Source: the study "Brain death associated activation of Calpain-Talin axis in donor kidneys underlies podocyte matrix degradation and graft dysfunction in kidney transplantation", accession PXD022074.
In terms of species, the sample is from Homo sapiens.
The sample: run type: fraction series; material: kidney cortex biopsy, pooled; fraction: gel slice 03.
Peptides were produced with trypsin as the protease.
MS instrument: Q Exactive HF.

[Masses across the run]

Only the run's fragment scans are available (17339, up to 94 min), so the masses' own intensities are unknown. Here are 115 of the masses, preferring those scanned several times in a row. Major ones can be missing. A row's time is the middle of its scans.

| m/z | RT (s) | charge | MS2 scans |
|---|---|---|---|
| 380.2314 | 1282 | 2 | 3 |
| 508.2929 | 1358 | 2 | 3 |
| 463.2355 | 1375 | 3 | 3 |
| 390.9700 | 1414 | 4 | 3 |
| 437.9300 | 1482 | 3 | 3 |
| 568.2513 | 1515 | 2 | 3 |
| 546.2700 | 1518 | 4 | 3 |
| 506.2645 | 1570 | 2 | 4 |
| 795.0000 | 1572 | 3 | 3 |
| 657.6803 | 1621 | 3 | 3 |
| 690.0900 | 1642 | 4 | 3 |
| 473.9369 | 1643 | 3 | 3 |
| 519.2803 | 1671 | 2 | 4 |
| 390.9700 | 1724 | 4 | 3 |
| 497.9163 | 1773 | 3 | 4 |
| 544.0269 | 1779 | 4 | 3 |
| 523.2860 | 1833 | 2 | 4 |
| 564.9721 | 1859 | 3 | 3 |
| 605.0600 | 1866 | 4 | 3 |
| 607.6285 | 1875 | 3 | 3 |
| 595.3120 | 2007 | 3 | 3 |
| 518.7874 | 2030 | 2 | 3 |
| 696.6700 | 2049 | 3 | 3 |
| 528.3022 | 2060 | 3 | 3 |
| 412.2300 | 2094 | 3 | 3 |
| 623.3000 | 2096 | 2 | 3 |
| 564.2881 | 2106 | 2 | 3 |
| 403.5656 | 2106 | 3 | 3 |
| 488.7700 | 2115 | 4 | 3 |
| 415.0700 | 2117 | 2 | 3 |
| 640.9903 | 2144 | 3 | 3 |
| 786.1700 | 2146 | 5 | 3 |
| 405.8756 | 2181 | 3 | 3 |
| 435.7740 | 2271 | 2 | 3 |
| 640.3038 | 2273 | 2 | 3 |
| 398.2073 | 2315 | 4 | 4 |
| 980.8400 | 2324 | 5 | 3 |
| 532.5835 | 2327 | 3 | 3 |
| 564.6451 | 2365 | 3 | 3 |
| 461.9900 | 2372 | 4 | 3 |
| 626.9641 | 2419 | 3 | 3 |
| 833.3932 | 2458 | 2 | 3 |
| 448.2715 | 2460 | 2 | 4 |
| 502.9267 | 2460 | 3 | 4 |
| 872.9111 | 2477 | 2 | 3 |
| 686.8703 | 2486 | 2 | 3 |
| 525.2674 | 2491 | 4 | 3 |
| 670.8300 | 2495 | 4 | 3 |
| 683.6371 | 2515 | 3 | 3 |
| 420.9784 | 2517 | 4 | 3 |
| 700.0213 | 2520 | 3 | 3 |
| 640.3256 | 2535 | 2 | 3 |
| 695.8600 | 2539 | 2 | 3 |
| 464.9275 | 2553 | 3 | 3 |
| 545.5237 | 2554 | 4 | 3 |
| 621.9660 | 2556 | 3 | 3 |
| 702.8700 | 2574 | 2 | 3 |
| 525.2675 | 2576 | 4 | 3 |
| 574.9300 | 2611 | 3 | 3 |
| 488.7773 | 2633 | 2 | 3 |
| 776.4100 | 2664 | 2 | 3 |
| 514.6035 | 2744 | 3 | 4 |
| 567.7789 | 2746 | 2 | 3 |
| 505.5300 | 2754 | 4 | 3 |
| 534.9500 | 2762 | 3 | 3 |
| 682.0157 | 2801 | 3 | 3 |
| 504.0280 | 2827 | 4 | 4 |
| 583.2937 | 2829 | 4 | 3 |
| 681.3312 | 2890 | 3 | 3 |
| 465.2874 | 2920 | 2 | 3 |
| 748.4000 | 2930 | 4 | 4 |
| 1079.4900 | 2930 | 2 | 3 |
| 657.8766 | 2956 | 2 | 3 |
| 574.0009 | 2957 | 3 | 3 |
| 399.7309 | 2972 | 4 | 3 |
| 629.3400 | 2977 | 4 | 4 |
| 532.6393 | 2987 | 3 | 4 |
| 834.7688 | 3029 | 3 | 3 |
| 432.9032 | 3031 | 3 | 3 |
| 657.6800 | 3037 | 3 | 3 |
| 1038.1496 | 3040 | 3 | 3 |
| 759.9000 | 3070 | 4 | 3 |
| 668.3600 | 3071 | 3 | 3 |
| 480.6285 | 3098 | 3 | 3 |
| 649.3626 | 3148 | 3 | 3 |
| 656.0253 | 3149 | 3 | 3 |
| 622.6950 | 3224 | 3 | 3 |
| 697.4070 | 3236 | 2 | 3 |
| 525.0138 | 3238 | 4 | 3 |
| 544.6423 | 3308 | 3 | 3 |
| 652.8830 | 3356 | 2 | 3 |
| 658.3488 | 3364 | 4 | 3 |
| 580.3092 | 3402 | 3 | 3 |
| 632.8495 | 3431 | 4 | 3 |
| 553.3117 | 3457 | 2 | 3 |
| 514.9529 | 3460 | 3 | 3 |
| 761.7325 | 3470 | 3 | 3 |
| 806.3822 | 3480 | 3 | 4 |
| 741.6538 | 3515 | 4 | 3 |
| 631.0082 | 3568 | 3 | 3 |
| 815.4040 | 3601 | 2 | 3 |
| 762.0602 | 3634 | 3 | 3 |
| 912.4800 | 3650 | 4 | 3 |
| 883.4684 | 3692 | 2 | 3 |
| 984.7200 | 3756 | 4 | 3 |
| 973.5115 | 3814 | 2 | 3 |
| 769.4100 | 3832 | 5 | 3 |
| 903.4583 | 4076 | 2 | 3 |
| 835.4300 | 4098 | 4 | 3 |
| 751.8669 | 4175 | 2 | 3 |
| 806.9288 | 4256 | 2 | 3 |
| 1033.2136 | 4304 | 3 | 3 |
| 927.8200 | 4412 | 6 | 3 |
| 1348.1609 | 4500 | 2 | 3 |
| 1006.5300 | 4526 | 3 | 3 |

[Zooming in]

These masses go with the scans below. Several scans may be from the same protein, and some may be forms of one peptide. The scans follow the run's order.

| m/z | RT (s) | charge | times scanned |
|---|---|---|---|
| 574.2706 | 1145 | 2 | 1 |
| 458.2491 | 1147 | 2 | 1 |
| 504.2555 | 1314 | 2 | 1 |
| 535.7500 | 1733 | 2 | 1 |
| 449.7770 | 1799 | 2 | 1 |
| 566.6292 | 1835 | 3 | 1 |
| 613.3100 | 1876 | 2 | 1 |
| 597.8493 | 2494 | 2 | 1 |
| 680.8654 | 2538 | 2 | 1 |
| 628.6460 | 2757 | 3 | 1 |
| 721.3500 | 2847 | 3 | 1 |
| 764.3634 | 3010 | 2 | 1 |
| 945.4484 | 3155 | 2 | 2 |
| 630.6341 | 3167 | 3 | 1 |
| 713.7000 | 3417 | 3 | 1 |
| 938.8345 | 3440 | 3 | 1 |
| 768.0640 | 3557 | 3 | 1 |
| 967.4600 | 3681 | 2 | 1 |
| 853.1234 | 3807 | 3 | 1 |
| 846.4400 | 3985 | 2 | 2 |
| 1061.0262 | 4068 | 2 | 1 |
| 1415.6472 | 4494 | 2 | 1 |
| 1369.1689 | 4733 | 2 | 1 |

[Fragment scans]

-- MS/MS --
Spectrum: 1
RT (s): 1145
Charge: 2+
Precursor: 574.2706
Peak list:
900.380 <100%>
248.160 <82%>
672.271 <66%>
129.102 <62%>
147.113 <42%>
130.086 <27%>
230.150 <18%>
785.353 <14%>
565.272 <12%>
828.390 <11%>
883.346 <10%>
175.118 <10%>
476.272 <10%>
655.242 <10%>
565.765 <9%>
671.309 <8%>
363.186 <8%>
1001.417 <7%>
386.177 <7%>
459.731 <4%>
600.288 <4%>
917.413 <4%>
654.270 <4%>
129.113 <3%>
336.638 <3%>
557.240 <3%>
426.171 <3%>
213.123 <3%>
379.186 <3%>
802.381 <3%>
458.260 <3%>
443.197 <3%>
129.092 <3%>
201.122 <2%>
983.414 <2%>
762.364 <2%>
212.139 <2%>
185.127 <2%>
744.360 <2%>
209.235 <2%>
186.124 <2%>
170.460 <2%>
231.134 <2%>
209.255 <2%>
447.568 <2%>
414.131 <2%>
Best candidate: NDRGNDLDTK
Posterior probability: 0.99
Protein: Lipopolysaccharide-responsive and beige-like anchor protein (LRBA, P50851)
Fragment matches: 129.102 (y1-H2O) | 129.113 (immonium R) | 130.086 (y1-NH3) | 147.113 (y1) | 230.150 (y2-H2O) | 231.134 (y2-NH3) | 248.160 (y2) | 336.638 (b6++) | 363.186 (y3) | 386.177 (b3) | 426.171 (b4-NH3) | 443.197 (b4) | 458.260 (y4-H2O) | 459.731 (y8++) | 476.272 (y4) | 557.240 (b5) | 565.272 (parent-H2O++) | 565.765 (parent-NH3++) | 654.270 (b6-H2O) | 655.242 (b6-NH3) | 672.271 (b6) | 744.360 (y7-H2O) | 762.364 (y7) | 785.353 (b7) | 883.346 (b8-NH3) | 900.380 (b8) | 983.414 (b9-H2O) | 1001.417 (b9)

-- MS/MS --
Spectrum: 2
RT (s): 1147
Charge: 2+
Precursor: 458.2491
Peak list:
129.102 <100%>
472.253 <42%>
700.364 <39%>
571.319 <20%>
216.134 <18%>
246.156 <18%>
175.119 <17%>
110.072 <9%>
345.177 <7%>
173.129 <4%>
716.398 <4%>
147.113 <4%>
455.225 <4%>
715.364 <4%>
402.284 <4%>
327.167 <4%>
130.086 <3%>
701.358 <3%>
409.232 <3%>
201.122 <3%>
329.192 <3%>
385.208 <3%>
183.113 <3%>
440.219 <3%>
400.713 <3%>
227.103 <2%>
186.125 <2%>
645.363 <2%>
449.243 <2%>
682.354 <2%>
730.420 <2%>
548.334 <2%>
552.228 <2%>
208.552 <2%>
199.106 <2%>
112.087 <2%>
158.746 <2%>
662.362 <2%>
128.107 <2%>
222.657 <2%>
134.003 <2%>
Best candidate: SKEVPEAR
Posterior probability: 0.99
Protein: Apolipoprotein B-100 (APOB, P04114)
Fragment matches: 112.087 (immonium R-NH3) | 175.119 (y1) | 199.106 (b2-NH3) | 216.134 (b2) | 227.103 (internal PE) | 246.156 (y2) | 327.167 (b3-H2O) | 345.177 (b3) | 449.243 (parent-H2O++) | 455.225 (y4-NH3) | 472.253 (y4) | 571.319 (y5) | 682.354 (y6-H2O) | 700.364 (y6)

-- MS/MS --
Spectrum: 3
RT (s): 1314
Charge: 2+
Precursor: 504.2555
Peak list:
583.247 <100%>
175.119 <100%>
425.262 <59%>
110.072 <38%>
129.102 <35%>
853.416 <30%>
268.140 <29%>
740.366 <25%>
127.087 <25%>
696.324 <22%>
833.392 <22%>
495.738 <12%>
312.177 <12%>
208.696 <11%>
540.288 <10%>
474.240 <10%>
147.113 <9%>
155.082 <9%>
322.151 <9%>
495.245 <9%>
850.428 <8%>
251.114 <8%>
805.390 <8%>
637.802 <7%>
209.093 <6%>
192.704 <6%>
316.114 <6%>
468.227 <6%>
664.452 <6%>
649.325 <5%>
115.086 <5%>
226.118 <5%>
Best candidate: [Gln->pyro-Glu]-QRAEDIHR
Posterior probability: 0.99
Protein: Lipopolysaccharide-responsive and beige-like anchor protein (LRBA, P50851)
Fragment matches: 110.072 (immonium H) | 175.119 (y1) | 251.114 (b2-NH3) | 268.140 (b2) | 312.177 (y2) | 316.114 (internal AED) | 322.151 (b3-NH3) | 425.262 (y3) | 495.245 (parent-H2O++) | 495.738 (parent-NH3++) | 540.288 (y4) | 583.247 (b5) | 696.324 (b6) | 740.366 (y6) | 805.390 (a7) | 833.392 (b7)

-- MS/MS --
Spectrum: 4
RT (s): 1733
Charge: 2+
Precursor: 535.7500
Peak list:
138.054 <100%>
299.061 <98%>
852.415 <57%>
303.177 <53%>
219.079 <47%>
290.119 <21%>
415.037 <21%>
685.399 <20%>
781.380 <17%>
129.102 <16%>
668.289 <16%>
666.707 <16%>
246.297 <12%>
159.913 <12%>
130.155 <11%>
Best candidate: AM[Oxidation]ALSYDQR
Posterior probability: 0.99
Protein: Lipopolysaccharide-responsive and beige-like anchor protein (LRBA, P50851)
Fragment matches: 219.079 (b2) | 290.119 (b3) | 303.177 (y2) | 668.289 (y5) | 781.380 (y6) | 852.415 (y7)

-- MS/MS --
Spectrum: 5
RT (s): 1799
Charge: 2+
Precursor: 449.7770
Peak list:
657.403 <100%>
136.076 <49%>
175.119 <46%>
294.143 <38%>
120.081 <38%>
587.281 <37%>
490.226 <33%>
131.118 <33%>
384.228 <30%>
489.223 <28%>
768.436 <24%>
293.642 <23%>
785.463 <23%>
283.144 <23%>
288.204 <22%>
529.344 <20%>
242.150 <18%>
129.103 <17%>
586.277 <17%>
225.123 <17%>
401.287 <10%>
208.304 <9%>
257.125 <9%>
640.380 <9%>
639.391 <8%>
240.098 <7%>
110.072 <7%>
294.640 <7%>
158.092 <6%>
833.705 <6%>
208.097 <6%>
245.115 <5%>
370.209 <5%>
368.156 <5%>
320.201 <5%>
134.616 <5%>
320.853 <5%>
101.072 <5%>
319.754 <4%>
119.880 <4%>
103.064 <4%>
Best candidate: IQQQIIR
Posterior probability: 0.99
Protein: Microtubule-actin cross-linking factor 1, isoforms 1/2/3/4/5 (MACF1, Q9UPN3) (or a close relative)
Fragment matches: 101.072 (immonium Q) | 158.092 (y1-NH3) | 175.119 (y1) | 225.123 (b2-NH3) | 242.150 (b2) | 288.204 (y2) | 370.209 (b3) | 401.287 (y3) | 529.344 (y4) | 640.380 (y5-NH3) | 657.403 (y5) | 768.436 (y6-NH3) | 785.463 (y6)

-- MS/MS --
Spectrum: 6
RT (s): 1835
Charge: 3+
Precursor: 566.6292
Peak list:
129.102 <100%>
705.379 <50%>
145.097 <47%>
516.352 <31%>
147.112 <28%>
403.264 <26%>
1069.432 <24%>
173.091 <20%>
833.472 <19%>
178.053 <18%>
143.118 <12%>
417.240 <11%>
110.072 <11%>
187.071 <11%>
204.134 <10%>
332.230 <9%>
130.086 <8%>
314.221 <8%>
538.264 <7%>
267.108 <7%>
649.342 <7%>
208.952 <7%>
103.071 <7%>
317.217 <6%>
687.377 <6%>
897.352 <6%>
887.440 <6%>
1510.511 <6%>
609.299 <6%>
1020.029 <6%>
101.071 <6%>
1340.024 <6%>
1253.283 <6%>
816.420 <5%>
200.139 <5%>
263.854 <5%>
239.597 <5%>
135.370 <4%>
Best candidate: TAVEHATDEDILAKGK
Posterior probability: 0.99
Protein: a variant or close relative of Lipopolysaccharide-responsive and beige-like anchor protein (LRBA, P50851)
Fragment matches: 110.072 (immonium H) | 129.102 (y1-H2O) | 130.086 (y1-NH3) | 145.097 (a2) | 147.112 (y1) | 173.091 (b2) | 200.139 (internal AK) | 204.134 (y2) | 267.108 (internal EH) | 314.221 (y3-H2O) | 332.230 (y3) | 403.264 (y4) | 516.352 (y5) | 538.264 (b5) | 609.299 (b6) | 649.342 (y12++) | 1069.432 (b10)

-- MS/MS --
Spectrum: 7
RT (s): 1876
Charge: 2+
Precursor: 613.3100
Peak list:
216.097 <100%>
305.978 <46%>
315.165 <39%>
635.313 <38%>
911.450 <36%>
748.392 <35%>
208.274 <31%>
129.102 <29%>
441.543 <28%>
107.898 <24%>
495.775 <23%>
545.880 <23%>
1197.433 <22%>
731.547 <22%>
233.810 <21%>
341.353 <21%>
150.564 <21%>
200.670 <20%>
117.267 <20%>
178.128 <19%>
Best candidate: TNVYISSSAGAR
Posterior probability: 0.90
Protein: Sortilin-related receptor (SORL1, Q92673)
Fragment matches: 216.097 (b2) | 315.165 (b3) | 635.313 (y7) | 748.392 (y8) | 911.450 (y9)

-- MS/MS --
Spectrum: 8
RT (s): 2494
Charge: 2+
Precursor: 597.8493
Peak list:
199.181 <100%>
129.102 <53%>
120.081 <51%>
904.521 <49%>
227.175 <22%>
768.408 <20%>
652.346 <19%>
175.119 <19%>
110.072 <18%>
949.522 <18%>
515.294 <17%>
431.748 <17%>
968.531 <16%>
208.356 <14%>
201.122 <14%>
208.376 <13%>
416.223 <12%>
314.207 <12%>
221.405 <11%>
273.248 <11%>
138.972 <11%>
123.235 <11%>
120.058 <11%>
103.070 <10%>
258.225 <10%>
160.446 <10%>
Best candidate: no confident match

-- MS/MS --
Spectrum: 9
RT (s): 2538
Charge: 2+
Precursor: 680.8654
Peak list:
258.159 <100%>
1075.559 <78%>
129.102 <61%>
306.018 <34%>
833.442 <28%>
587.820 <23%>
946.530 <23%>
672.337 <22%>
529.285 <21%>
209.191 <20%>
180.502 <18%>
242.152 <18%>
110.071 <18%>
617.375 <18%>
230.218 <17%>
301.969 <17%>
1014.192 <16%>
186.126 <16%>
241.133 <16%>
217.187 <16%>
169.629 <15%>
Best candidate: WVELTDKLNSR
Posterior probability: 0.99
Protein: Microtubule-actin cross-linking factor 1, isoforms 1/2/3/4/5 (MACF1, Q9UPN3)
Fragment matches: 258.159 (a2) | 529.285 (y9-H2O++) | 587.820 (y10++) | 617.375 (y5) | 672.337 (parent-NH3++) | 833.442 (y7) | 946.530 (y8) | 1075.559 (y9)

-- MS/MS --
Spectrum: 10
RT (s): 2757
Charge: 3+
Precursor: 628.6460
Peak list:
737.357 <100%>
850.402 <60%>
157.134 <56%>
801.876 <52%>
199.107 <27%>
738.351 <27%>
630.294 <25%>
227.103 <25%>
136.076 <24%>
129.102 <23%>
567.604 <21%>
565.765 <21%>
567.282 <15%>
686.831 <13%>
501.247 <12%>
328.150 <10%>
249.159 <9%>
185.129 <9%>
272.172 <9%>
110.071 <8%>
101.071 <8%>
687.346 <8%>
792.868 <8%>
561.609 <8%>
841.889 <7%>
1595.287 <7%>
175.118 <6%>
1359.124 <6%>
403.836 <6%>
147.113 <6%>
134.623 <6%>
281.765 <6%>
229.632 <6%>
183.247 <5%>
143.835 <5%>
Best candidate: ALPETIEEAENMQRPR
Posterior probability: 0.99
Protein: Solute carrier family 22 member 2 (SLC22A2, O15244)
Fragment matches: 101.071 (immonium Q) | 157.134 (a2) | 175.118 (y1) | 185.129 (b2) | 199.107 (internal PE-CO) | 227.103 (internal PE) | 272.172 (y2) | 328.150 (internal PET) | 501.247 (y8++) | 565.765 (y9++) | 630.294 (y10++) | 686.831 (y11++) | 737.357 (y12++) | 792.868 (y13-H2O++) | 801.876 (y13++) | 841.889 (y14-NH3++) | 850.402 (y14++)

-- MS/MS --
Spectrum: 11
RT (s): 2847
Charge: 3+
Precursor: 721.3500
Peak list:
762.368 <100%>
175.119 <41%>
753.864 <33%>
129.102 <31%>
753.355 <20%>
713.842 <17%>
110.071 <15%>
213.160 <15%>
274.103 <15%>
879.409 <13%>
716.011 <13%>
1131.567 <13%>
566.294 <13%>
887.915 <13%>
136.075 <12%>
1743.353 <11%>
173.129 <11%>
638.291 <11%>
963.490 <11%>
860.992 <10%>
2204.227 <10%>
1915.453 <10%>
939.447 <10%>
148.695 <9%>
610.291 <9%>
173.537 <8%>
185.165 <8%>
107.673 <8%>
Best candidate: DASLNHPPYMPYLESRDR selected as M+1
Posterior probability: 0.90
Protein: Maltase-glucoamylase (MGAM, O43451)
Fragment matches: 110.071 (immonium H) | 136.075 (immonium Y) | 175.119 (y1) | 274.103 (b3) | 610.291 (a6) | 638.291 (b6) | 713.842 (y11++) | 762.368 (y12++) | 879.409 (y14-NH3++) | 887.915 (y14++)

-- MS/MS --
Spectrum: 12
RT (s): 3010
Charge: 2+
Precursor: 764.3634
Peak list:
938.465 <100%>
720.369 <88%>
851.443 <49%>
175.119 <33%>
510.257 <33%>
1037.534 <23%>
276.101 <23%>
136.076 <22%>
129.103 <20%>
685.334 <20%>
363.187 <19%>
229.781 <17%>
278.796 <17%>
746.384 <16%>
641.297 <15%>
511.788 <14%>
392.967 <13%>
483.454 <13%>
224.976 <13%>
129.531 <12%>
Best candidate: GSAM[Oxidation]QVSPLMFTDK
Posterior probability: 0.90
Protein: Lipopolysaccharide-responsive and beige-like anchor protein (LRBA, P50851)
Fragment matches: 129.103 (y1-H2O) | 276.101 (internal M[Oxidation]Q) | 363.187 (y3) | 510.257 (y4) | 641.297 (y5) | 938.465 (y8) | 1037.534 (y9)

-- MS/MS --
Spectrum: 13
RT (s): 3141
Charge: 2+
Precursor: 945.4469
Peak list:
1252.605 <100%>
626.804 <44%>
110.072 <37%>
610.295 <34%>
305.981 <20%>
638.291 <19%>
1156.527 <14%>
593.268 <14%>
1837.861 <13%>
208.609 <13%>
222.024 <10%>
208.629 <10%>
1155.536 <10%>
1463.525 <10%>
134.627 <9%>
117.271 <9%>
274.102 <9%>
Best candidate: DASLNHPPYMPYLESR
Posterior probability: 0.60
Could also be: other (prob. 0.40)
Protein: Maltase-glucoamylase (MGAM, O43451), if the peptide is right
Fragment matches: 110.072 (immonium H) | 274.102 (b3) | 610.295 (a6) | 626.804 (y10++) | 638.291 (b6) | 1155.536 (y9) | 1252.605 (y10)

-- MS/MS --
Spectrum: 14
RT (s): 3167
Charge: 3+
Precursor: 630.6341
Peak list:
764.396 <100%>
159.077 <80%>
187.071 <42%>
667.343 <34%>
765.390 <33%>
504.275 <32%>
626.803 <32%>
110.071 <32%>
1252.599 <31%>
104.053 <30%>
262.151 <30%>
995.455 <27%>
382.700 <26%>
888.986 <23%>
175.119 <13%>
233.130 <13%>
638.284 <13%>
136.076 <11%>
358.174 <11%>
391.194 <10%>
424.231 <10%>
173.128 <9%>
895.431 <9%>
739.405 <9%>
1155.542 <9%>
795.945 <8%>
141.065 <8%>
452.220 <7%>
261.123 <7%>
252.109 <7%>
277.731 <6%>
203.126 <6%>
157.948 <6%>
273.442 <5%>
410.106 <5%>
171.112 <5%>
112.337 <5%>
Best candidate: DASLNHPPYMPYLESR
Posterior probability: 0.99
Protein: Maltase-glucoamylase (MGAM, O43451)
Fragment matches: 104.053 (immonium M) | 110.071 (immonium H) | 136.076 (immonium Y) | 159.077 (a2) | 175.119 (y1) | 187.071 (b2) | 233.130 (internal PY-CO) | 252.109 (internal NH) | 261.123 (internal PY) | 262.151 (y2) | 358.174 (internal PPY) | 382.700 (y6++) | 391.194 (y3) | 452.220 (internal SLNH) | 504.275 (y4) | 626.803 (y10++) | 638.284 (b6) | 667.343 (y5) | 764.396 (y6) | 895.431 (y7) | 995.455 (b9) | 1155.542 (y9) | 1252.599 (y10)

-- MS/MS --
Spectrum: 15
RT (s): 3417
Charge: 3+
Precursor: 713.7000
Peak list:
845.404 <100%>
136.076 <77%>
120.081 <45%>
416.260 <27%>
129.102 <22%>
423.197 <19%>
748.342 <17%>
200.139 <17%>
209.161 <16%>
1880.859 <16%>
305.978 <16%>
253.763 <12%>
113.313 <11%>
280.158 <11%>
Best candidate: QVSDLKQLFAYPGC[Carbamidomethyl]DAGIR selected as M+1
Posterior probability: 0.60
Could also be: other (prob. 0.40)
Protein: Lipopolysaccharide-responsive and beige-like anchor protein (LRBA, P50851), if the peptide is right
Fragment matches: 120.081 (immonium F) | 136.076 (immonium Y) | 200.139 (a2) | 416.260 (y4) | 423.197 (y8++) | 748.342 (y7) | 845.404 (y8)

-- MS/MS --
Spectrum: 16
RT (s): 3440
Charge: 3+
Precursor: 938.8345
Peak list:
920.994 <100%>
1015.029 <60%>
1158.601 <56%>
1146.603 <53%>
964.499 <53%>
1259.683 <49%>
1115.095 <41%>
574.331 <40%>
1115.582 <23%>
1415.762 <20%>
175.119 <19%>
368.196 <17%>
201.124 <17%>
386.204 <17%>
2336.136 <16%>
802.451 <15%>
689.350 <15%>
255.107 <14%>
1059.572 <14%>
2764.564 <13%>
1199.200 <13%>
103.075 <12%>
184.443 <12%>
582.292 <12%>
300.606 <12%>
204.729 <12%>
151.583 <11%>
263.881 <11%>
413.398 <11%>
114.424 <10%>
Best candidate: IGQSLSSLTSPAEQGVLSEKIDSLQAR
Posterior probability: 0.99
Protein: Isoform 2 of Microtubule-actin cross-linking factor 1, isoforms 1/2/3/4/5 (MACF1, Q9UPN3-2) (or a close relative)
Fragment matches: 175.119 (y1) | 201.124 (internal SL) | 368.196 (b4-H2O) | 386.204 (b4) | 574.331 (y5) | 689.350 (y6) | 802.451 (y7) | 920.994 (y17++) | 964.499 (y18++) | 1015.029 (y19++) | 1059.572 (y9) | 1115.095 (y21++) | 1146.603 (y10) | 1158.601 (y22++) | 1259.683 (y11) | 1415.762 (y13)

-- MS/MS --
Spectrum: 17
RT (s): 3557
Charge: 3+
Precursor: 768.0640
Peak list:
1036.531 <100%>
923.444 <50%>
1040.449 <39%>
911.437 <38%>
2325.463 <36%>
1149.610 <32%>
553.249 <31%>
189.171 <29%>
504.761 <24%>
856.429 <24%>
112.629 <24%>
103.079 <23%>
Best candidate: TLLGSHGQELLIEGTSLVC[Carbamidomethyl]M[Oxidation]K
Posterior probability: 0.90
Protein: Lipopolysaccharide-responsive and beige-like anchor protein (LRBA, P50851)
Fragment matches: 553.249 (y4) | 911.437 (y8) | 923.444 (b9) | 1036.531 (b10) | 1040.449 (y9) | 1149.610 (b11)

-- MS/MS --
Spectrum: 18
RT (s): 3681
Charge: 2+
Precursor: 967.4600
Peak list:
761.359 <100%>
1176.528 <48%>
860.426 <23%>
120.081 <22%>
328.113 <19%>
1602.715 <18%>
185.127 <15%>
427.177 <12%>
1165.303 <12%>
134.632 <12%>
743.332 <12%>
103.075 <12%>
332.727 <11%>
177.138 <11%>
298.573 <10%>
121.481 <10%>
Best candidate: ALFPDDVGC[Carbamidomethyl]VVPSEC[Carbamidomethyl]LR
Posterior probability: 0.90
Protein: Sodium/mannose cotransporter SLC5A10 (SLC5A10, A0PJK1)
Fragment matches: 120.081 (immonium F) | 185.127 (b2) | 328.113 (internal PDD) | 427.177 (internal PDDV) | 761.359 (y6) | 860.426 (y7) | 1602.715 (y14)

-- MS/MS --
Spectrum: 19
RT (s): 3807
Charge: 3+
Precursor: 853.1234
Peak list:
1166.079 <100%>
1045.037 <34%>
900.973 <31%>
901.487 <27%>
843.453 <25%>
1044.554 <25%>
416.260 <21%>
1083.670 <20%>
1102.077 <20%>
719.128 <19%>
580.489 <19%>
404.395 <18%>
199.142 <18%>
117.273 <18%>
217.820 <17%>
Best candidate: ILGADTSVDLEETGRVLSIGDGIAR
Posterior probability: 0.90
Protein: ATP synthase F(1) complex subunit alpha, mitochondrial (ATP5F1A, P25705)
Fragment matches: 416.260 (y4) | 843.453 (y16++) | 900.973 (y17++) | 1044.554 (y20++) | 1102.077 (y21++) | 1166.079 (y23++)

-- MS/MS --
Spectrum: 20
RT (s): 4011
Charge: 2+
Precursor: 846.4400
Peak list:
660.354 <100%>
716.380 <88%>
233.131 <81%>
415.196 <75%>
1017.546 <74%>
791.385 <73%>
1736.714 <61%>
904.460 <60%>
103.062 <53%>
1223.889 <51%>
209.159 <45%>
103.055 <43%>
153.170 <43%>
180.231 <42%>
Best candidate: M[Oxidation]LPM[Oxidation]GLIIMPGMISR
Posterior probability: 0.90
Protein: Sodium/mannose cotransporter SLC5A10 (SLC5A10, A0PJK1)
Fragment matches: 233.131 (a2) | 415.196 (internal LPM[Oxidation]G) | 660.354 (y6) | 716.380 (y13++) | 791.385 (y7) | 904.460 (y8) | 1017.546 (y9)

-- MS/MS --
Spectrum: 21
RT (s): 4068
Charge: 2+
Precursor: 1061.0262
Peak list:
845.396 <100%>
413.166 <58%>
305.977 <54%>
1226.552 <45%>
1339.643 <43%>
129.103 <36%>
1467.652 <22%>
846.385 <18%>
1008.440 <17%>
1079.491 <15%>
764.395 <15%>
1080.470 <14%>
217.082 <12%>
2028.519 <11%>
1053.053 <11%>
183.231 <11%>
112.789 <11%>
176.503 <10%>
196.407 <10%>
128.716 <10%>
Best candidate: [Gln->pyro-Glu]-QVSDLKQLFAYPGC[Carbamidomethyl]DAGIR
Posterior probability: 0.90
Protein: Lipopolysaccharide-responsive and beige-like anchor protein (LRBA, P50851)
Fragment matches: 413.166 (b4) | 764.395 (b7-H2O) | 845.396 (y8) | 1008.440 (y9) | 1079.491 (y10) | 1226.552 (y11) | 1339.643 (y12)

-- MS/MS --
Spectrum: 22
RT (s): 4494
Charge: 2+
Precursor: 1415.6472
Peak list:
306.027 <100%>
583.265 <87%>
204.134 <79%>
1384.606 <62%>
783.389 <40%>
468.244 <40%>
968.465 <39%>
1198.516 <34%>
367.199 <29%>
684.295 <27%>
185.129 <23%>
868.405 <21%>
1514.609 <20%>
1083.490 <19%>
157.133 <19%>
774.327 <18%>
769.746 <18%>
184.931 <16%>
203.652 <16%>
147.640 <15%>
Best candidate: IALDDEGTAGGWLFWDDGQSIDTYGK
Posterior probability: 0.90
Protein: Maltase-glucoamylase (MGAM, O43451)
Fragment matches: 157.133 (a2) | 185.129 (b2) | 204.134 (y2) | 367.199 (y3) | 468.244 (y4) | 583.265 (y5) | 783.389 (y7) | 868.405 (b9-H2O) | 968.465 (y9) | 1083.490 (y10) | 1198.516 (y11) | 1384.606 (y12)

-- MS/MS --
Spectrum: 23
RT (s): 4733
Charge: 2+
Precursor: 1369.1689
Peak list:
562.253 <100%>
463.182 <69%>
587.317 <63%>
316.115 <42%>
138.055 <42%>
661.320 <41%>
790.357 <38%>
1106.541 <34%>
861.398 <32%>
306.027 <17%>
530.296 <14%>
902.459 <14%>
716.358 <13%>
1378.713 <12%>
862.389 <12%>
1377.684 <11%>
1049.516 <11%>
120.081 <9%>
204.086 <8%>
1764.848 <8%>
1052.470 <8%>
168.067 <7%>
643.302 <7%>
Best candidate: [Acetyl]-SADFVVEAIGDDVGTLGFSVEGPSQAK
Posterior probability: 0.90
Protein: Filamin-A (FLNA, P21333)
Fragment matches: 120.081 (immonium F) | 316.115 (b3) | 463.182 (b4) | 530.296 (y5) | 562.253 (b5) | 587.317 (y6) | 643.302 (b6-H2O) | 661.320 (b6) | 716.358 (y7) | 790.357 (b7) | 861.398 (b8) | 902.459 (y9) | 1049.516 (y10) | 1106.541 (y11) | 1377.684 (y14)

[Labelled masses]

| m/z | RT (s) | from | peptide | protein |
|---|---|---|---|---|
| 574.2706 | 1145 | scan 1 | NDRGNDLDTK | LRBA |
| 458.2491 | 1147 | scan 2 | SKEVPEAR | APOB |
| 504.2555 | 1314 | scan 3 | [Gln->pyro-Glu]-QRAEDIHR | LRBA |
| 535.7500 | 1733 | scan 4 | AM[Oxidation]ALSYDQR | LRBA |
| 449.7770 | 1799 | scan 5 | IQQQIIR | MACF1 (or a close relative) |
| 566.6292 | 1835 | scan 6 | TAVEHATDEDILAKGK | a variant or close relative of LRBA |
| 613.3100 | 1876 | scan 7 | TNVYISSSAGAR | SORL1 |
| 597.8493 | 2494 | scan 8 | unknown | - |
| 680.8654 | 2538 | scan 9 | WVELTDKLNSR | MACF1 |
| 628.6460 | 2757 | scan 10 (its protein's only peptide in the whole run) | ALPETIEEAENMQRPR | SLC22A2 (rests on one peptide) |
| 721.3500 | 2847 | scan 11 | DASLNHPPYMPYLESRDR selected as M+1 | MGAM |
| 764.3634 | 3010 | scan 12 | GSAM[Oxidation]QVSPLMFTDK | LRBA |
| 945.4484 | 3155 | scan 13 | DASLNHPPYMPYLESR (uncertain) | MGAM, if the peptide is right |
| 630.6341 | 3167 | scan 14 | DASLNHPPYMPYLESR | MGAM |
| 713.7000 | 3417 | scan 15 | QVSDLKQLFAYPGC[Carbamidomethyl]DAGIR selected as M+1 (uncertain) | LRBA, if the peptide is right |
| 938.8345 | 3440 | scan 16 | IGQSLSSLTSPAEQGVLSEKIDSLQAR | MACF1 (or a close relative) |
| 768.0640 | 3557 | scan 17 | TLLGSHGQELLIEGTSLVC[Carbamidomethyl]M[Oxidation]K | LRBA |
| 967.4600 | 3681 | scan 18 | ALFPDDVGC[Carbamidomethyl]VVPSEC[Carbamidomethyl]LR | SLC5A10 |
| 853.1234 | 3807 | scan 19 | ILGADTSVDLEETGRVLSIGDGIAR | ATP5F1A |
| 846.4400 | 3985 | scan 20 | M[Oxidation]LPM[Oxidation]GLIIMPGMISR | SLC5A10 |
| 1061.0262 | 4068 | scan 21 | [Gln->pyro-Glu]-QVSDLKQLFAYPGC[Carbamidomethyl]DAGIR | LRBA |
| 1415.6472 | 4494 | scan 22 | IALDDEGTAGGWLFWDDGQSIDTYGK | MGAM |
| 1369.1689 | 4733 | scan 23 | [Acetyl]-SADFVVEAIGDDVGTLGFSVEGPSQAK | FLNA |

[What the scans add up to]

- Scans 1, 3, 4, 6, 12, 17 and 21: 7 peptides of Lipopolysaccharide-responsive and beige-like anchor protein (LRBA, P50851) or of its close relatives. Scan 15 may belong here too.
- Scans 5 and 9: 2 peptides of Microtubule-actin cross-linking factor 1, isoforms 1/2/3/4/5 (MACF1, Q9UPN3). These scans cover residues 4669-4679 and 5489-5495 of its 7388 residues. 1 of the peptides could also come from a close relative.
- Scans 11, 14 and 22: 3 peptides of Maltase-glucoamylase (MGAM, O43451). These scans cover residues 2334-2351 and 2634-2659 of its 2753 residues. Scan 13 may belong here too.
- Scans 18 and 20: 2 peptides of Sodium/mannose cotransporter SLC5A10 (SLC5A10, A0PJK1). These scans cover residues 309-340 of its 596 residues.